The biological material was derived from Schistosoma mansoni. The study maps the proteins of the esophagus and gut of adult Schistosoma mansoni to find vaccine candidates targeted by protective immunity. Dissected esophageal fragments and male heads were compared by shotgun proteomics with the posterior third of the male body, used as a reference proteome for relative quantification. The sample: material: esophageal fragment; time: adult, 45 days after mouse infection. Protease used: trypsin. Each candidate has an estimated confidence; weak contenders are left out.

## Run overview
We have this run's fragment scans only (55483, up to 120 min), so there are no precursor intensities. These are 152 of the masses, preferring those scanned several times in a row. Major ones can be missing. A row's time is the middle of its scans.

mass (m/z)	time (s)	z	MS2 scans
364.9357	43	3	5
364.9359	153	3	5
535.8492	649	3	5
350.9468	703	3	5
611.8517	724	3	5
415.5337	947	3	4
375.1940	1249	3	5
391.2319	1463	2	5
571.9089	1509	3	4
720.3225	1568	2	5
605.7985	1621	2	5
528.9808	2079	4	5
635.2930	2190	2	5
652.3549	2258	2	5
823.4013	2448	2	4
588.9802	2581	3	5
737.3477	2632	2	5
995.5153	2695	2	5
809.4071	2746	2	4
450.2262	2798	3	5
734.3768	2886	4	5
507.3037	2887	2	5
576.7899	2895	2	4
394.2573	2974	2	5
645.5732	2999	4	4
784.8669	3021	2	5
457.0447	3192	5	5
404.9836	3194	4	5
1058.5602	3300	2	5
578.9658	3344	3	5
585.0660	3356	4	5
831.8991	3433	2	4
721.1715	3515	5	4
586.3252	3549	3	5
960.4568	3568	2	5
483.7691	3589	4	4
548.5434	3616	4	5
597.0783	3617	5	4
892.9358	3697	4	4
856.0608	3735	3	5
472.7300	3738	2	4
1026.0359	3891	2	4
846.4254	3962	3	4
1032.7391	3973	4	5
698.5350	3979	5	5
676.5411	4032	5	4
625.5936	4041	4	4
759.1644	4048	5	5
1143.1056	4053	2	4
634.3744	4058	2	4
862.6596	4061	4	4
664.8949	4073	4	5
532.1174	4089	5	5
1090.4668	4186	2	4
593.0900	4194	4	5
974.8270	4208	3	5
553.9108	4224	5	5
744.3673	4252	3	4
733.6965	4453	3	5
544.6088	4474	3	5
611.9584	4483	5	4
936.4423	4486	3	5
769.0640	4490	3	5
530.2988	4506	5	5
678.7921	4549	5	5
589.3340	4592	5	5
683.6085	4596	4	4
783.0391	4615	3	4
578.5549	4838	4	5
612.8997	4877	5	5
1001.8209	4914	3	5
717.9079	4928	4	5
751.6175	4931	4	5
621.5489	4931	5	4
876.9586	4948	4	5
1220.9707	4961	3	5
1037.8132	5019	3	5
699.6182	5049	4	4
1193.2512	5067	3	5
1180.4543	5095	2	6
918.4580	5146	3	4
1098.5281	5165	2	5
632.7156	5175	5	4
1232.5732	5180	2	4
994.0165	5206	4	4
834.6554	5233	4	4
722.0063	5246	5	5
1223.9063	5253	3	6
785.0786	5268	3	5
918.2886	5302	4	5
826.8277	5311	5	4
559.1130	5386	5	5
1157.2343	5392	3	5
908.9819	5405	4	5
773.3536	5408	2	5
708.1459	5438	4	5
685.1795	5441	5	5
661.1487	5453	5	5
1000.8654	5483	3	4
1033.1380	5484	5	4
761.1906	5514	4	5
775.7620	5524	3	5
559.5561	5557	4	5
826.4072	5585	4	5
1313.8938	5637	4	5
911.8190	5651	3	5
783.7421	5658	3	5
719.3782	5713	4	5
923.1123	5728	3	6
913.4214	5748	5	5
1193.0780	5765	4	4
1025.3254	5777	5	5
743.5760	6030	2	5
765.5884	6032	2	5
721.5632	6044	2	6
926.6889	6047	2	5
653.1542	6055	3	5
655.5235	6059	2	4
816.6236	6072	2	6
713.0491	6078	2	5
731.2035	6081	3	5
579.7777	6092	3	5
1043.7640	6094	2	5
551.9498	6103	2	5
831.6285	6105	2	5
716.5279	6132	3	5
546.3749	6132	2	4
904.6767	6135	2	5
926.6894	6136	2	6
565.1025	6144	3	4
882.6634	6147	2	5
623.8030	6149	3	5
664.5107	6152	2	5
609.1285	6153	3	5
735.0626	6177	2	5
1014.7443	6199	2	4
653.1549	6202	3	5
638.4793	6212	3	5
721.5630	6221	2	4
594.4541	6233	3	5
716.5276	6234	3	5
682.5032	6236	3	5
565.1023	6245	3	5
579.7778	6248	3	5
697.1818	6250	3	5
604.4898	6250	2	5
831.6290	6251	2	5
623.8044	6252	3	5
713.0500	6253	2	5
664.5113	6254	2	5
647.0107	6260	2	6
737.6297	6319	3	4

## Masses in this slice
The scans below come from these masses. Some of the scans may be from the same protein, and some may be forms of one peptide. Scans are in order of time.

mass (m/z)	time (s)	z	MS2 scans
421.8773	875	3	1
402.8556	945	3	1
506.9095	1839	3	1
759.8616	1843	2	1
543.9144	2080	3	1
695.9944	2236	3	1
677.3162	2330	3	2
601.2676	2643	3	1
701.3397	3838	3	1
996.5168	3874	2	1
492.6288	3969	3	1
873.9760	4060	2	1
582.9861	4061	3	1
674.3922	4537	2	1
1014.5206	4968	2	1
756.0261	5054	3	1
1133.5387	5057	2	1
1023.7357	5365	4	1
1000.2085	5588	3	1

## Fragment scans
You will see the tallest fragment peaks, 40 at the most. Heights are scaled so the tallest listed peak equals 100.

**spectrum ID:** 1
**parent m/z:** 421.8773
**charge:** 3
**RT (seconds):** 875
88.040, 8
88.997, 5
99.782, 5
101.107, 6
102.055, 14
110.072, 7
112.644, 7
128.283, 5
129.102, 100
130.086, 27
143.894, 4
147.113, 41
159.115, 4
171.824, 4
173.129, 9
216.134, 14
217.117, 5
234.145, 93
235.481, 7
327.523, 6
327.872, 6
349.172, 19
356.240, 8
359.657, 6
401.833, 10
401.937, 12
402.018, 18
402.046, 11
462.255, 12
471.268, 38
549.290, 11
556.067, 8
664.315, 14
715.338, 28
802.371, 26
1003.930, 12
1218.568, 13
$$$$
Match: RKADEDSLDSK (0.99)
Explained peaks: 88.040 [imm. D], 101.107 [imm. K], 102.055 [imm. E], 129.102 [y1-H2O], 130.086 [y1-NH3], 147.113 [y1], 216.134 [y2-H2O], 217.117 [y2-NH3], 234.145 [y2], 349.172 [y3], 356.240 [b3], 462.255 [y4], 471.268 [b4], 549.290 [y5], 664.315 [y6], 715.338 [b6], 802.371 [b7]

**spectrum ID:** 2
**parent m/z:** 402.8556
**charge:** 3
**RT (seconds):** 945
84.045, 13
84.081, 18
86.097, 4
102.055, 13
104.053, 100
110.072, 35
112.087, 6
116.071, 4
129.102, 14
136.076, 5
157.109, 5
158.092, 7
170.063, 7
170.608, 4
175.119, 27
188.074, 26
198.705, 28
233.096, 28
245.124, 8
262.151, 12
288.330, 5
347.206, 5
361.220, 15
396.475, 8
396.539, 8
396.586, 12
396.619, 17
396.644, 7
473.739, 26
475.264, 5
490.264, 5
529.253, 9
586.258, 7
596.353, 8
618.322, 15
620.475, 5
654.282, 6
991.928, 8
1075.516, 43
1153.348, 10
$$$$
Match: MEGDRQEVSR (0.99)
Explained peaks: 84.045 [imm. E-H2O], 102.055 [imm. E], 104.053 [imm. M], 112.087 [imm. R-NH3], 157.109 [y1-H2O], 158.092 [y1-NH3], 175.119 [y1], 233.096 [a2], 245.124 [y2-NH3], 262.151 [y2], 361.220 [y3], 473.739 [y8^2], 490.264 [y4], 529.253 [y9-H2O^2], 618.322 [y5], 1075.516 [y9]

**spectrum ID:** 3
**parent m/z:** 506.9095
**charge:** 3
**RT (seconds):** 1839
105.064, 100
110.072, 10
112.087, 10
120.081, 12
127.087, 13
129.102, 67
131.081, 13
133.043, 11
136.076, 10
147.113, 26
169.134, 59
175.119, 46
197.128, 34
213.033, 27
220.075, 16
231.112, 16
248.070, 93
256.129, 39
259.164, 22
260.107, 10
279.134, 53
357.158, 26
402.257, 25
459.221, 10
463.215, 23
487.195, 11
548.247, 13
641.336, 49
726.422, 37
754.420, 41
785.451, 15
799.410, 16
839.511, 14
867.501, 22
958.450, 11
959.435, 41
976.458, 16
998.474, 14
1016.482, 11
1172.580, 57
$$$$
Match: SC(+57.02)VPVC(+57.02)VEADARR (0.90)
Explained peaks: 112.087 [imm. R-NH3], 133.043 [imm. C(cam)], 175.119 [y1], 220.075 [a2], 248.070 [b2], 357.158 [int. C(+57.02)VP], 402.257 [y3], 799.410 [y7-NH3], 958.450 [y8-H2O], 959.435 [y8-NH3], 976.458 [y8], 1172.580 [y10]

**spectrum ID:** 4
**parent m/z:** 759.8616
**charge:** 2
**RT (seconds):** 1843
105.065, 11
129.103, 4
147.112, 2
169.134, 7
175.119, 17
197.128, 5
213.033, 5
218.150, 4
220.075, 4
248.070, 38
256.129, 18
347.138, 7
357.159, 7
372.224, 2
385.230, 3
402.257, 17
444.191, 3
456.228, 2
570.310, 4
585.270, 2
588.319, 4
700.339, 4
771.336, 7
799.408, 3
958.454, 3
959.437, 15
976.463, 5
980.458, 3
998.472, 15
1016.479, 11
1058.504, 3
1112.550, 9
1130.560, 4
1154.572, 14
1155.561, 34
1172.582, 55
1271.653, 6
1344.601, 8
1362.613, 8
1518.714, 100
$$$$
Same neutral mass as scan 3, in a different charge state and at about the same time. Recurring here: scan 3's b2, y1, y3, y8 and y10.
Match: SC(+57.02)VPVC(+57.02)VEADARR (0.99)
Explained peaks: 169.134 [int. VP-CO], 175.119 [y1], 197.128 [int. VP], 220.075 [a2], 248.070 [b2], 347.138 [b3], 357.159 [int. C(+57.02)VP], 385.230 [y3-NH3], 402.257 [y3], 444.191 [b4], 456.228 [int. C(+57.02)VPV], 570.310 [y5-H2O], 585.270 [int. PVC(+57.02)VE], 588.319 [y5], 700.339 [y6-NH3], 799.408 [y7-NH3], 958.454 [y8-H2O], 959.437 [y8-NH3], 976.463 [y8], 1058.504 [y9-NH3], 1154.572 [y10-H2O], 1155.561 [y10-NH3], 1172.582 [y10], 1271.653 [y11], 1344.601 [b12], 1518.714 [prec]

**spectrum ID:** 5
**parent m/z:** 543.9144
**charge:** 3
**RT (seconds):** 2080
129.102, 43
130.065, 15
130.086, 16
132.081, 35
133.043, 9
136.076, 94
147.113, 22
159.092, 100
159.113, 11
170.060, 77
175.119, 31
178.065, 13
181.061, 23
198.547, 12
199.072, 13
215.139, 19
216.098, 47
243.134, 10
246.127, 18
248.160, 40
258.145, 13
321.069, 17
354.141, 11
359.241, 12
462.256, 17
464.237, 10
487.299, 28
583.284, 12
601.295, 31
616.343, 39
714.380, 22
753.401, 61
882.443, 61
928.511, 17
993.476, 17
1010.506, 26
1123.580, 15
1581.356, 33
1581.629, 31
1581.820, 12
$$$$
Match: WC(+57.02)C(+57.02)LQEHEQLAR (0.99)
Explained peaks: 133.043 [imm. C(cam)], 159.092 [imm. W], 175.119 [y1], 359.241 [y3], 487.299 [y4], 616.343 [y5], 753.401 [y6], 882.443 [y7], 993.476 [y8-NH3], 1010.506 [y8], 1123.580 [y9]
Further peaks fit a co-eluting peptide: SQLENETLLHTDTK, charge 3, m/z 543.61; its peaks: 147.113 [y1], 216.098 [b2], 248.160 [y2], 464.237 [y4], 601.295 [y5], 714.380 [y6], 928.511 [y8]

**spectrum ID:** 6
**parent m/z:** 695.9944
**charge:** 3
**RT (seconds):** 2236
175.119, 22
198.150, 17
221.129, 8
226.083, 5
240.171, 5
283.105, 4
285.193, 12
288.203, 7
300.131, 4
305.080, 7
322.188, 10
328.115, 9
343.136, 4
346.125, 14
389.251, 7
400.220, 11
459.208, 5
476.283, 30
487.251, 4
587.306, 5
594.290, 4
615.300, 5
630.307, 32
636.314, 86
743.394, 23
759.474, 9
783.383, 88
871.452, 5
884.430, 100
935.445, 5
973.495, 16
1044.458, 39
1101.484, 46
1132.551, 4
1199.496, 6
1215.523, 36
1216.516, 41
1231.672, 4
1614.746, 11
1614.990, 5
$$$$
Match: (+57.02)-VKDTEIQNGC(+57.02)TFC(+57.02)STIR (0.70) / none of these (0.30)
Explained peaks: 175.119 [y1], 285.193 [b2], 288.203 [y2], 300.131 [int. QNG], 328.115 [int. DTE-H2O], 346.125 [int. DTE], 389.251 [y3], 400.220 [b3], 459.208 [int. DTEI], 476.283 [y4], 630.307 [b5], 636.314 [y5], 743.394 [b6], 783.383 [y6], 871.452 [b7], 884.430 [y7], 1044.458 [y8], 1101.484 [y9], 1215.523 [y10], 1216.516 [y10 isotope]

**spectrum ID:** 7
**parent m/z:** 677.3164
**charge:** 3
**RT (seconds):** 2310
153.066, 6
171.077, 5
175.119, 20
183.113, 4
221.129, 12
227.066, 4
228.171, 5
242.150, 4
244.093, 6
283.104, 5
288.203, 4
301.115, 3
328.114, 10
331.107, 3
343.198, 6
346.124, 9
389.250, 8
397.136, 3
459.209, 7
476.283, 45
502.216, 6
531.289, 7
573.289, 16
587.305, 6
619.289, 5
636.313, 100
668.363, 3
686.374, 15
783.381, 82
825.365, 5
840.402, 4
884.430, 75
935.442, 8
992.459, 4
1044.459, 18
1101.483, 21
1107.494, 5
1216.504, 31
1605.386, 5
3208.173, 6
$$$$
Match: VKDTEIQN(+0.98)GC(+57.02)TFC(+57.02)STIR (0.99)
Explained peaks: 175.119 [y1], 228.171 [b2], 242.150 [int. IQ], 244.093 [int. QN(+0.98)], 288.203 [y2], 301.115 [int. QN(+0.98)G], 328.114 [int. DTE-H2O], 343.198 [b3], 346.124 [int. DTE], 389.250 [y3], 459.209 [int. DTEI], 476.283 [y4], 573.289 [b5], 619.289 [y5-NH3], 636.313 [y5], 668.363 [b6-H2O], 686.374 [b6], 783.381 [y6], 884.430 [y7], 1044.459 [y8], 1101.483 [y9], 1216.504 [y10]

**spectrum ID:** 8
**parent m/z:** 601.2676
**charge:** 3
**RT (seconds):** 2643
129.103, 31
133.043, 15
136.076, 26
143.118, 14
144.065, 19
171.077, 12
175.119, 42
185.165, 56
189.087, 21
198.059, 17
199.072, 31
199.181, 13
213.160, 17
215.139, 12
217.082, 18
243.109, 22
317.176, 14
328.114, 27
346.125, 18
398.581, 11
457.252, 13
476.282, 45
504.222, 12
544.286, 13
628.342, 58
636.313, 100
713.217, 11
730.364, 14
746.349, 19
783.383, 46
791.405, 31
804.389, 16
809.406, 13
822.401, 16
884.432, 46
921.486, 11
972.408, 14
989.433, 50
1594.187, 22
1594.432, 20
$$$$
Relative to scan 7, this peptide measures about 228.15 Da lighter. Shared peaks include that scan's y1, y4, y5, y6 and y7.
Match: DTEIQNGC(+57.02)TFC(+57.02)STIR (0.99)
Explained peaks: 133.043 [imm. C(cam)], 175.119 [y1], 189.087 [a2], 199.072 [b2-H2O], 217.082 [b2], 328.114 [b3-H2O], 346.125 [b3], 476.282 [y4], 636.313 [y5], 783.383 [y6], 884.432 [y7]

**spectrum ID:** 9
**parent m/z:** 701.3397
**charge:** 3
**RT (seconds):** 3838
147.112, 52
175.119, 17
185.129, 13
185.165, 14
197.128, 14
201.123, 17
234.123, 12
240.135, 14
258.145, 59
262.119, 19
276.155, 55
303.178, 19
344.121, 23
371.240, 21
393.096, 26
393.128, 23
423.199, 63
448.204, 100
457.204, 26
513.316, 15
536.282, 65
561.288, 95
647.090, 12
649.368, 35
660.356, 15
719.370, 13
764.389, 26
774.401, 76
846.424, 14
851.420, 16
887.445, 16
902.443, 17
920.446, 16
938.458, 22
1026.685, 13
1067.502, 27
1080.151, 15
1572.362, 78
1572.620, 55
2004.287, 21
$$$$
Match: DGLHILDSSENFNVLGDEK (0.99)
Explained peaks: 147.112 [y1], 234.123 [int. NF-CO], 258.145 [a3], 262.119 [int. NF], 276.155 [y2], 423.199 [b4], 448.204 [y4], 536.282 [b5], 561.288 [y5], 649.368 [b6], 660.356 [y6], 764.389 [b7], 774.401 [y7], 851.420 [b8], 920.446 [b9-H2O], 938.458 [b9], 1067.502 [b10]

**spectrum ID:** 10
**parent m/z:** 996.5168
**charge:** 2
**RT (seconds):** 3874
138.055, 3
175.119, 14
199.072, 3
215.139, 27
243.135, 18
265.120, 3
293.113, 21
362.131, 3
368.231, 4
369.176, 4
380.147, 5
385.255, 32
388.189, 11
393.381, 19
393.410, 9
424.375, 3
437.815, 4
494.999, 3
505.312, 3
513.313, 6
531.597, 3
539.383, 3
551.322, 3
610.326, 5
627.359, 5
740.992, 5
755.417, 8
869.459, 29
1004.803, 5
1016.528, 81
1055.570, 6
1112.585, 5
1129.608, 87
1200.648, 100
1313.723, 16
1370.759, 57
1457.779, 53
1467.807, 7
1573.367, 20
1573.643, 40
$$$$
Match: EIYESGLALFNQNQPLR (0.99)
Explained peaks: 175.119 [y1], 215.139 [a2], 243.135 [b2], 265.120 [int. YE-CO], 293.113 [int. YE], 362.131 [int. YES-H2O], 368.231 [y3-NH3], 380.147 [int. YES], 385.255 [y3], 388.189 [b3-H2O], 513.313 [y4], 610.326 [y5-NH3], 627.359 [y5], 755.417 [y6], 869.459 [y7], 1016.528 [y8], 1112.585 [y9-NH3], 1129.608 [y9], 1200.648 [y10], 1313.723 [y11], 1370.759 [y12], 1457.779 [y13]

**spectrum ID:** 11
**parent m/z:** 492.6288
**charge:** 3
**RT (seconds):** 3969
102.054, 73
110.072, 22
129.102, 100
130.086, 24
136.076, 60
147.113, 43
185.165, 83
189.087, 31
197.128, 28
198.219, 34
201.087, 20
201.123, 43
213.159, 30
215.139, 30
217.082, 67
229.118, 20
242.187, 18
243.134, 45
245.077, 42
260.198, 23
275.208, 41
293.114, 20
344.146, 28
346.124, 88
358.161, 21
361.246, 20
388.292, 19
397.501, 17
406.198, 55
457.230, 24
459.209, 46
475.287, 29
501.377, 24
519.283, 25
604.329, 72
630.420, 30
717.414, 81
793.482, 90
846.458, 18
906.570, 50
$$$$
Match: IVEDILYEIIKK (0.99)
Explained peaks: 102.054 [imm. E], 129.102 [y1-H2O], 130.086 [y1-NH3], 136.076 [imm. Y], 147.113 [y1], 185.165 [a2], 213.159 [b2], 275.208 [y2], 344.146 [int. VED], 358.161 [int. EDI], 388.292 [y3], 406.198 [int. LYE], 457.230 [b4], 501.377 [y4], 519.283 [int. ILYE], 630.420 [y5], 793.482 [y6], 846.458 [b7], 906.570 [y7]
Further peaks fit a co-eluting peptide: SEELVAELENTLK, charge 3, m/z 492.26; its peaks: 217.082 [b2], 260.198 [y2], 346.124 [b3], 361.246 [y3], 459.209 [b4], 475.287 [y4], 604.329 [y5], 717.414 [y6]

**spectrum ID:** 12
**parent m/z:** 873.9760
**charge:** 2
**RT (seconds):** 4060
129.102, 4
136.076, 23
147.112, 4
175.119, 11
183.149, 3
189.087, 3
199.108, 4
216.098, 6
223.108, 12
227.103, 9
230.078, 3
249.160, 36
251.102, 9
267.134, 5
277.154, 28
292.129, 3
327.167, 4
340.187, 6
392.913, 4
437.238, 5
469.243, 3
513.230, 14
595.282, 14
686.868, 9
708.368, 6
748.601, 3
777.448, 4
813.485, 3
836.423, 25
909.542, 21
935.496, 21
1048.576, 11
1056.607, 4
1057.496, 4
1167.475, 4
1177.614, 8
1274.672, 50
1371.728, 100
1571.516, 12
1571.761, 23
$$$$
Match: LYVPPELVQIYQER (0.99)
Explained peaks: 136.076 [imm. Y], 175.119 [y1], 199.108 [int. PE-CO], 227.103 [int. PE], 249.160 [a2], 277.154 [b2], 292.129 [int. YQ], 340.187 [int. PEL], 437.238 [int. PPEL], 595.282 [y4], 708.368 [y5], 836.423 [y6], 935.496 [y7], 1048.576 [y8], 1177.614 [y9], 1274.672 [y10], 1371.728 [y11]

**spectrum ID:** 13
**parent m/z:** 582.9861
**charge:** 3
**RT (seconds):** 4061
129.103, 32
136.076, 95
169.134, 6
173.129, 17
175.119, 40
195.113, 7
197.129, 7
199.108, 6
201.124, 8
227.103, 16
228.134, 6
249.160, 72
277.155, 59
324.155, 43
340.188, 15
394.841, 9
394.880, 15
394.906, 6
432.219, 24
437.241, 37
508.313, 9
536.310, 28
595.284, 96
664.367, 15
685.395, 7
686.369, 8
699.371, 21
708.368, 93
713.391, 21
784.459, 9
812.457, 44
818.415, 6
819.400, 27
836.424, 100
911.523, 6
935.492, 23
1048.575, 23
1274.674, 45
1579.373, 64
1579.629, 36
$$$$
The same neutral mass as scan 12, in a different charge state and at about the same time. Recurring here: scan 12's b2, y1, y4, y5, y6, y7, y8 and y10.
Match: LYVPPELVQIYQER (0.99)
Explained peaks: 136.076 [imm. Y], 169.134 [int. VP-CO], 175.119 [y1], 195.113 [int. PP], 197.129 [int. VP], 199.108 [int. PE-CO], 227.103 [int. PE], 228.134 [int. VQ], 249.160 [a2], 277.155 [b2], 324.155 [int. PPE], 340.188 [int. PEL], 432.219 [y3], 437.241 [int. PPEL], 536.310 [int. PPELV], 595.284 [y4], 664.367 [int. PPELVQ], 686.369 [y11^2], 699.371 [b6], 708.368 [y5], 784.459 [a7], 812.457 [b7], 818.415 [y6-H2O], 819.400 [y6-NH3], 836.424 [y6], 911.523 [b8], 935.492 [y7], 1048.575 [y8], 1274.674 [y10]

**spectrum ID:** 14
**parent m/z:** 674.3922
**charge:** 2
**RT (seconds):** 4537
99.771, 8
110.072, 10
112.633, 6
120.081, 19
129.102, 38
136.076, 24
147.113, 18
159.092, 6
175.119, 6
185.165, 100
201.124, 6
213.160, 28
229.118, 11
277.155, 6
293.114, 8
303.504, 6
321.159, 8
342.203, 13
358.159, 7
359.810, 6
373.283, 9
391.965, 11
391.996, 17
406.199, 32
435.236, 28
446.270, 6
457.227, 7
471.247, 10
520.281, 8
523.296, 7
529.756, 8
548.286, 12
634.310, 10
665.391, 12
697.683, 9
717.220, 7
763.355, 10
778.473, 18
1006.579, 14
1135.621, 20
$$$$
Compared with scan 11, the neutral mass is about 128.09 Da lighter. The peaks in common include scan 11's b2, b4 and y1. Shifted by that mass: that scan's y4 to 373.283 (y3 here), y6 to 665.391 (y5 here), y7 to 778.473 (y6 here).
Match: IVEDILYEIIK (0.99)
Explained peaks: 129.102 [y1-H2O], 136.076 [imm. Y], 147.113 [y1], 185.165 [a2], 201.124 [int. VE-CO], 213.160 [b2], 229.118 [int. VE], 277.155 [int. LY], 293.114 [int. YE], 342.203 [b3], 358.159 [int. EDI], 373.283 [y3], 406.199 [int. LYE], 457.227 [b4], 471.247 [int. EDIL], 665.391 [y5], 778.473 [y6], 1006.579 [y8], 1135.621 [y9]

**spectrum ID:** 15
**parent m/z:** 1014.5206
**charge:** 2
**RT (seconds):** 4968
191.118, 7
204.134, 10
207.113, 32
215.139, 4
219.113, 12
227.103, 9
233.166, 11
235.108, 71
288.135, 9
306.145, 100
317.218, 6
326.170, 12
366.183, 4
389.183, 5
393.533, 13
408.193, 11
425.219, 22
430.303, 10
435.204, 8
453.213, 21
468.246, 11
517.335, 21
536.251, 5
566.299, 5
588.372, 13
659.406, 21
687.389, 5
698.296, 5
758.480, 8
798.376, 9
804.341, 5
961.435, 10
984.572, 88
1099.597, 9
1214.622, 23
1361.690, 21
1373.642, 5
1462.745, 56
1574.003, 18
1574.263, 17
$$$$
Match: SFAFITFDDPEVAASLLGK (0.99)
Explained peaks: 191.118 [int. FA-CO], 204.134 [y2], 207.113 [a2], 215.139 [int. IT], 219.113 [int. FA], 227.103 [int. PE], 235.108 [b2], 288.135 [b3-H2O], 306.145 [b3], 317.218 [y3], 326.170 [int. PEV], 366.183 [int. FAF], 425.219 [a4], 430.303 [y4], 435.204 [b4-H2O], 453.213 [b4], 468.246 [int. PEVAA], 517.335 [y5], 566.299 [b5], 588.372 [y6], 659.406 [y7], 758.480 [y8], 984.572 [y10], 1099.597 [y11], 1214.622 [y12], 1361.690 [y13], 1462.745 [y14]

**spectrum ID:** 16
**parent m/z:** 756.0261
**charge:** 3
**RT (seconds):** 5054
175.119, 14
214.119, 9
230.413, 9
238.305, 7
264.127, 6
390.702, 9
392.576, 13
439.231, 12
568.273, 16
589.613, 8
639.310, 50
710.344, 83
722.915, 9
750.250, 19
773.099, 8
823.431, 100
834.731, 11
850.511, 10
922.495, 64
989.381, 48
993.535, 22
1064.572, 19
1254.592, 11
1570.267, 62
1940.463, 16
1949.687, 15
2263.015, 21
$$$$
Match: N(+0.98)GSMGGMNPAAAAAAAVLAAEYTR (0.80) / NGSMGGMN(+0.98)PAAAAAAAVLAAEYTR (0.10)
Explained peaks for the first candidate: 175.119 [y1], 214.119 [int. AAA], 439.231 [y3], 568.273 [y4], 639.310 [y5], 710.344 [y6], 750.250 [b8], 823.431 [y7], 922.495 [y8], 989.381 [b11], 993.535 [y9], 1064.572 [y10]

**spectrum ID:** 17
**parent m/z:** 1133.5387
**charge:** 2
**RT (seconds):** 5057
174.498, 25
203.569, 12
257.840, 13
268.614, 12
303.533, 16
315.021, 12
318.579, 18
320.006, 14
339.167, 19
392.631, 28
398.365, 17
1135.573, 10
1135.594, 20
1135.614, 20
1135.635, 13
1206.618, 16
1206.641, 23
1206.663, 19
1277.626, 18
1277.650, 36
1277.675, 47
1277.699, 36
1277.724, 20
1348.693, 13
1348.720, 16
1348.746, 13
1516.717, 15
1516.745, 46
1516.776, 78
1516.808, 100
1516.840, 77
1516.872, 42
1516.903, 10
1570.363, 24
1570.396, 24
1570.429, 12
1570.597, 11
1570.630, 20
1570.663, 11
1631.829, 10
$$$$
Match: NGSMGGMN(+0.98)PAAAAAAAVLAAEYTR (0.70) / NGSMGGMNPAAAAAAAVLAAEYTR as its M+1 isotope (0.15) / N(+0.98)GSMGGMNPAAAAAAAVLAAEYTR (0.05)
The 1 Da shift has two readings: isotope or deamidation.
Explained peaks for the first candidate: 1135.614 [y11], 1206.641 [y12], 1277.675 [y13], 1348.720 [y14], 1516.808 [y16], 1631.829 [y17]

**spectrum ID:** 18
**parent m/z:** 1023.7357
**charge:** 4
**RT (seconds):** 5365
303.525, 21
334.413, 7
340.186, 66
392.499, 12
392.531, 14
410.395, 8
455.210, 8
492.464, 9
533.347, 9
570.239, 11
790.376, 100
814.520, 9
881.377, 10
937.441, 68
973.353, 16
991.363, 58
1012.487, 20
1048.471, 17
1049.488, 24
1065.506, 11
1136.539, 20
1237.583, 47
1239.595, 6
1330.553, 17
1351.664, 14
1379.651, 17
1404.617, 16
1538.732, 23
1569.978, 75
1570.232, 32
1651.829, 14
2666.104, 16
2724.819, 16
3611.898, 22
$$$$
Match: IC(+57.02)ETEDDQPIEVPLEDDDTLLLSTLTAQFPDC(+57.02)TGLK (0.90)
Explained peaks: 340.186 [int. PIE], 455.210 [int. PLED], 570.239 [int. PLEDD], 790.376 [y7], 937.441 [y8], 973.353 [b8-H2O], 991.363 [b8], 1048.471 [y9-NH3], 1065.506 [y9], 1136.539 [y10], 1237.583 [y11], 1330.553 [b11], 1538.732 [y14], 1651.829 [y15]

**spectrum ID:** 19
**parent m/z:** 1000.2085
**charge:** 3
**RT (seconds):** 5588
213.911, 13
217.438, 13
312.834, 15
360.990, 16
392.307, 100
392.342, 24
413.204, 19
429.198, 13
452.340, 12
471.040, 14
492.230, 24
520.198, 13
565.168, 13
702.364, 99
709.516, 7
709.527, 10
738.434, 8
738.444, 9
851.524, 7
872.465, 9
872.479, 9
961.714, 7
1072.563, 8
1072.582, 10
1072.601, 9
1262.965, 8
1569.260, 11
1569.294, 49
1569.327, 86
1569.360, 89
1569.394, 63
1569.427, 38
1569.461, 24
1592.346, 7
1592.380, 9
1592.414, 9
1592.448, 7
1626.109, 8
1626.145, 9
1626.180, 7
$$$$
Match: ILPLSDVIFPNQFEAEILSGIPITDEK (0.60) / none of these (0.40)
Explained peaks: 492.230 [y4], 702.364 [y6], 738.444 [b7], 851.524 [b8], 872.479 [y8], 1072.582 [y10]

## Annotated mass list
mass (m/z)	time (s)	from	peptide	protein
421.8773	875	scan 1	RKADEDSLDSK	Tar DNA-binding protein, putative (A0A3Q0KFT4)
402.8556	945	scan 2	MEGDRQEVSR	Tar DNA-binding protein, putative (A0A3Q0KFT4)
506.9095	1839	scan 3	SC(+57.02)VPVC(+57.02)VEADARR	UPAR/Ly6 domain-containing protein (A0A3Q0KD07)
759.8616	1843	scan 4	SC(+57.02)VPVC(+57.02)VEADARR	UPAR/Ly6 domain-containing protein (A0A3Q0KD07)
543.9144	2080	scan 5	WC(+57.02)C(+57.02)LQEHEQLAR	Putative brefeldin A-inhibited guanine nucleotide-exchange protein (A0A3Q0KMF2)
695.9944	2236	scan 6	(+57.02)-VKDTEIQNGC(+57.02)TFC(+57.02)STIR (uncertain)	UPAR/Ly6 domain-containing protein (A0A3Q0KD07), if the peptide is right
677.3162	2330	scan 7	VKDTEIQN(+0.98)GC(+57.02)TFC(+57.02)STIR	UPAR/Ly6 domain-containing protein (A0A3Q0KD07)
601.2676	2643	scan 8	DTEIQNGC(+57.02)TFC(+57.02)STIR	UPAR/Ly6 domain-containing protein (A0A3Q0KD07)
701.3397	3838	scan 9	DGLHILDSSENFNVLGDEK	Putative brefeldin A-inhibited guanine nucleotide-exchange protein (A0A3Q0KMF2)
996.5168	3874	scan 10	EIYESGLALFNQNQPLR	Putative brefeldin A-inhibited guanine nucleotide-exchange protein (A0A3Q0KMF2)
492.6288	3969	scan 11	IVEDILYEIIKK	Putative brefeldin A-inhibited guanine nucleotide-exchange protein (A0A3Q0KMF2)
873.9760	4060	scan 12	LYVPPELVQIYQER	Pyridoxal kinase (G4LYD4)
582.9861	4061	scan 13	LYVPPELVQIYQER	Pyridoxal kinase (G4LYD4)
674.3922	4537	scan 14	IVEDILYEIIK	Putative brefeldin A-inhibited guanine nucleotide-exchange protein (A0A3Q0KMF2)
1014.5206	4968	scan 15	SFAFITFDDPEVAASLLGK	Tar DNA-binding protein, putative (A0A3Q0KFT4)
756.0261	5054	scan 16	N(+0.98)GSMGGMNPAAAAAAAVLAAEYTR (uncertain)	Tar DNA-binding protein, putative (A0A3Q0KFT4)
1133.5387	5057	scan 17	NGSMGGMN(+0.98)PAAAAAAAVLAAEYTR (uncertain)	Tar DNA-binding protein, putative (A0A3Q0KFT4)
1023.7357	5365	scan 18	IC(+57.02)ETEDDQPIEVPLEDDDTLLLSTLTAQFPDC(+57.02)TGLK	Tar DNA-binding protein, putative (A0A3Q0KFT4)
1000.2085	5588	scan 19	ILPLSDVIFPNQFEAEILSGIPITDEK (uncertain)	Pyridoxal kinase (G4LYD4), if the peptide is right

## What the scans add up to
- Scans 1, 2, 15, 16, 17 and 18: 5 peptides of Tar DNA-binding protein, putative (A0A3Q0KFT4). These scans cover residues 9-44, 86-96, 186-195, 232-250 and 330-353 of its 446 residues.
- Scans 3, 4, 7 and 8: 3 peptides of UPAR/Ly6 domain-containing protein (A0A3Q0KD07). These scans cover residues 42-58 and 71-83 of its 126 residues. Scan 6 may belong here too.
- Scans 5, 9, 10, 11 and 14: 5 peptides of Putative brefeldin A-inhibited guanine nucleotide-exchange protein (A0A3Q0KMF2). These scans cover residues 355-366, 744-760, 1724-1735 and 1921-1939 of its 2154 residues.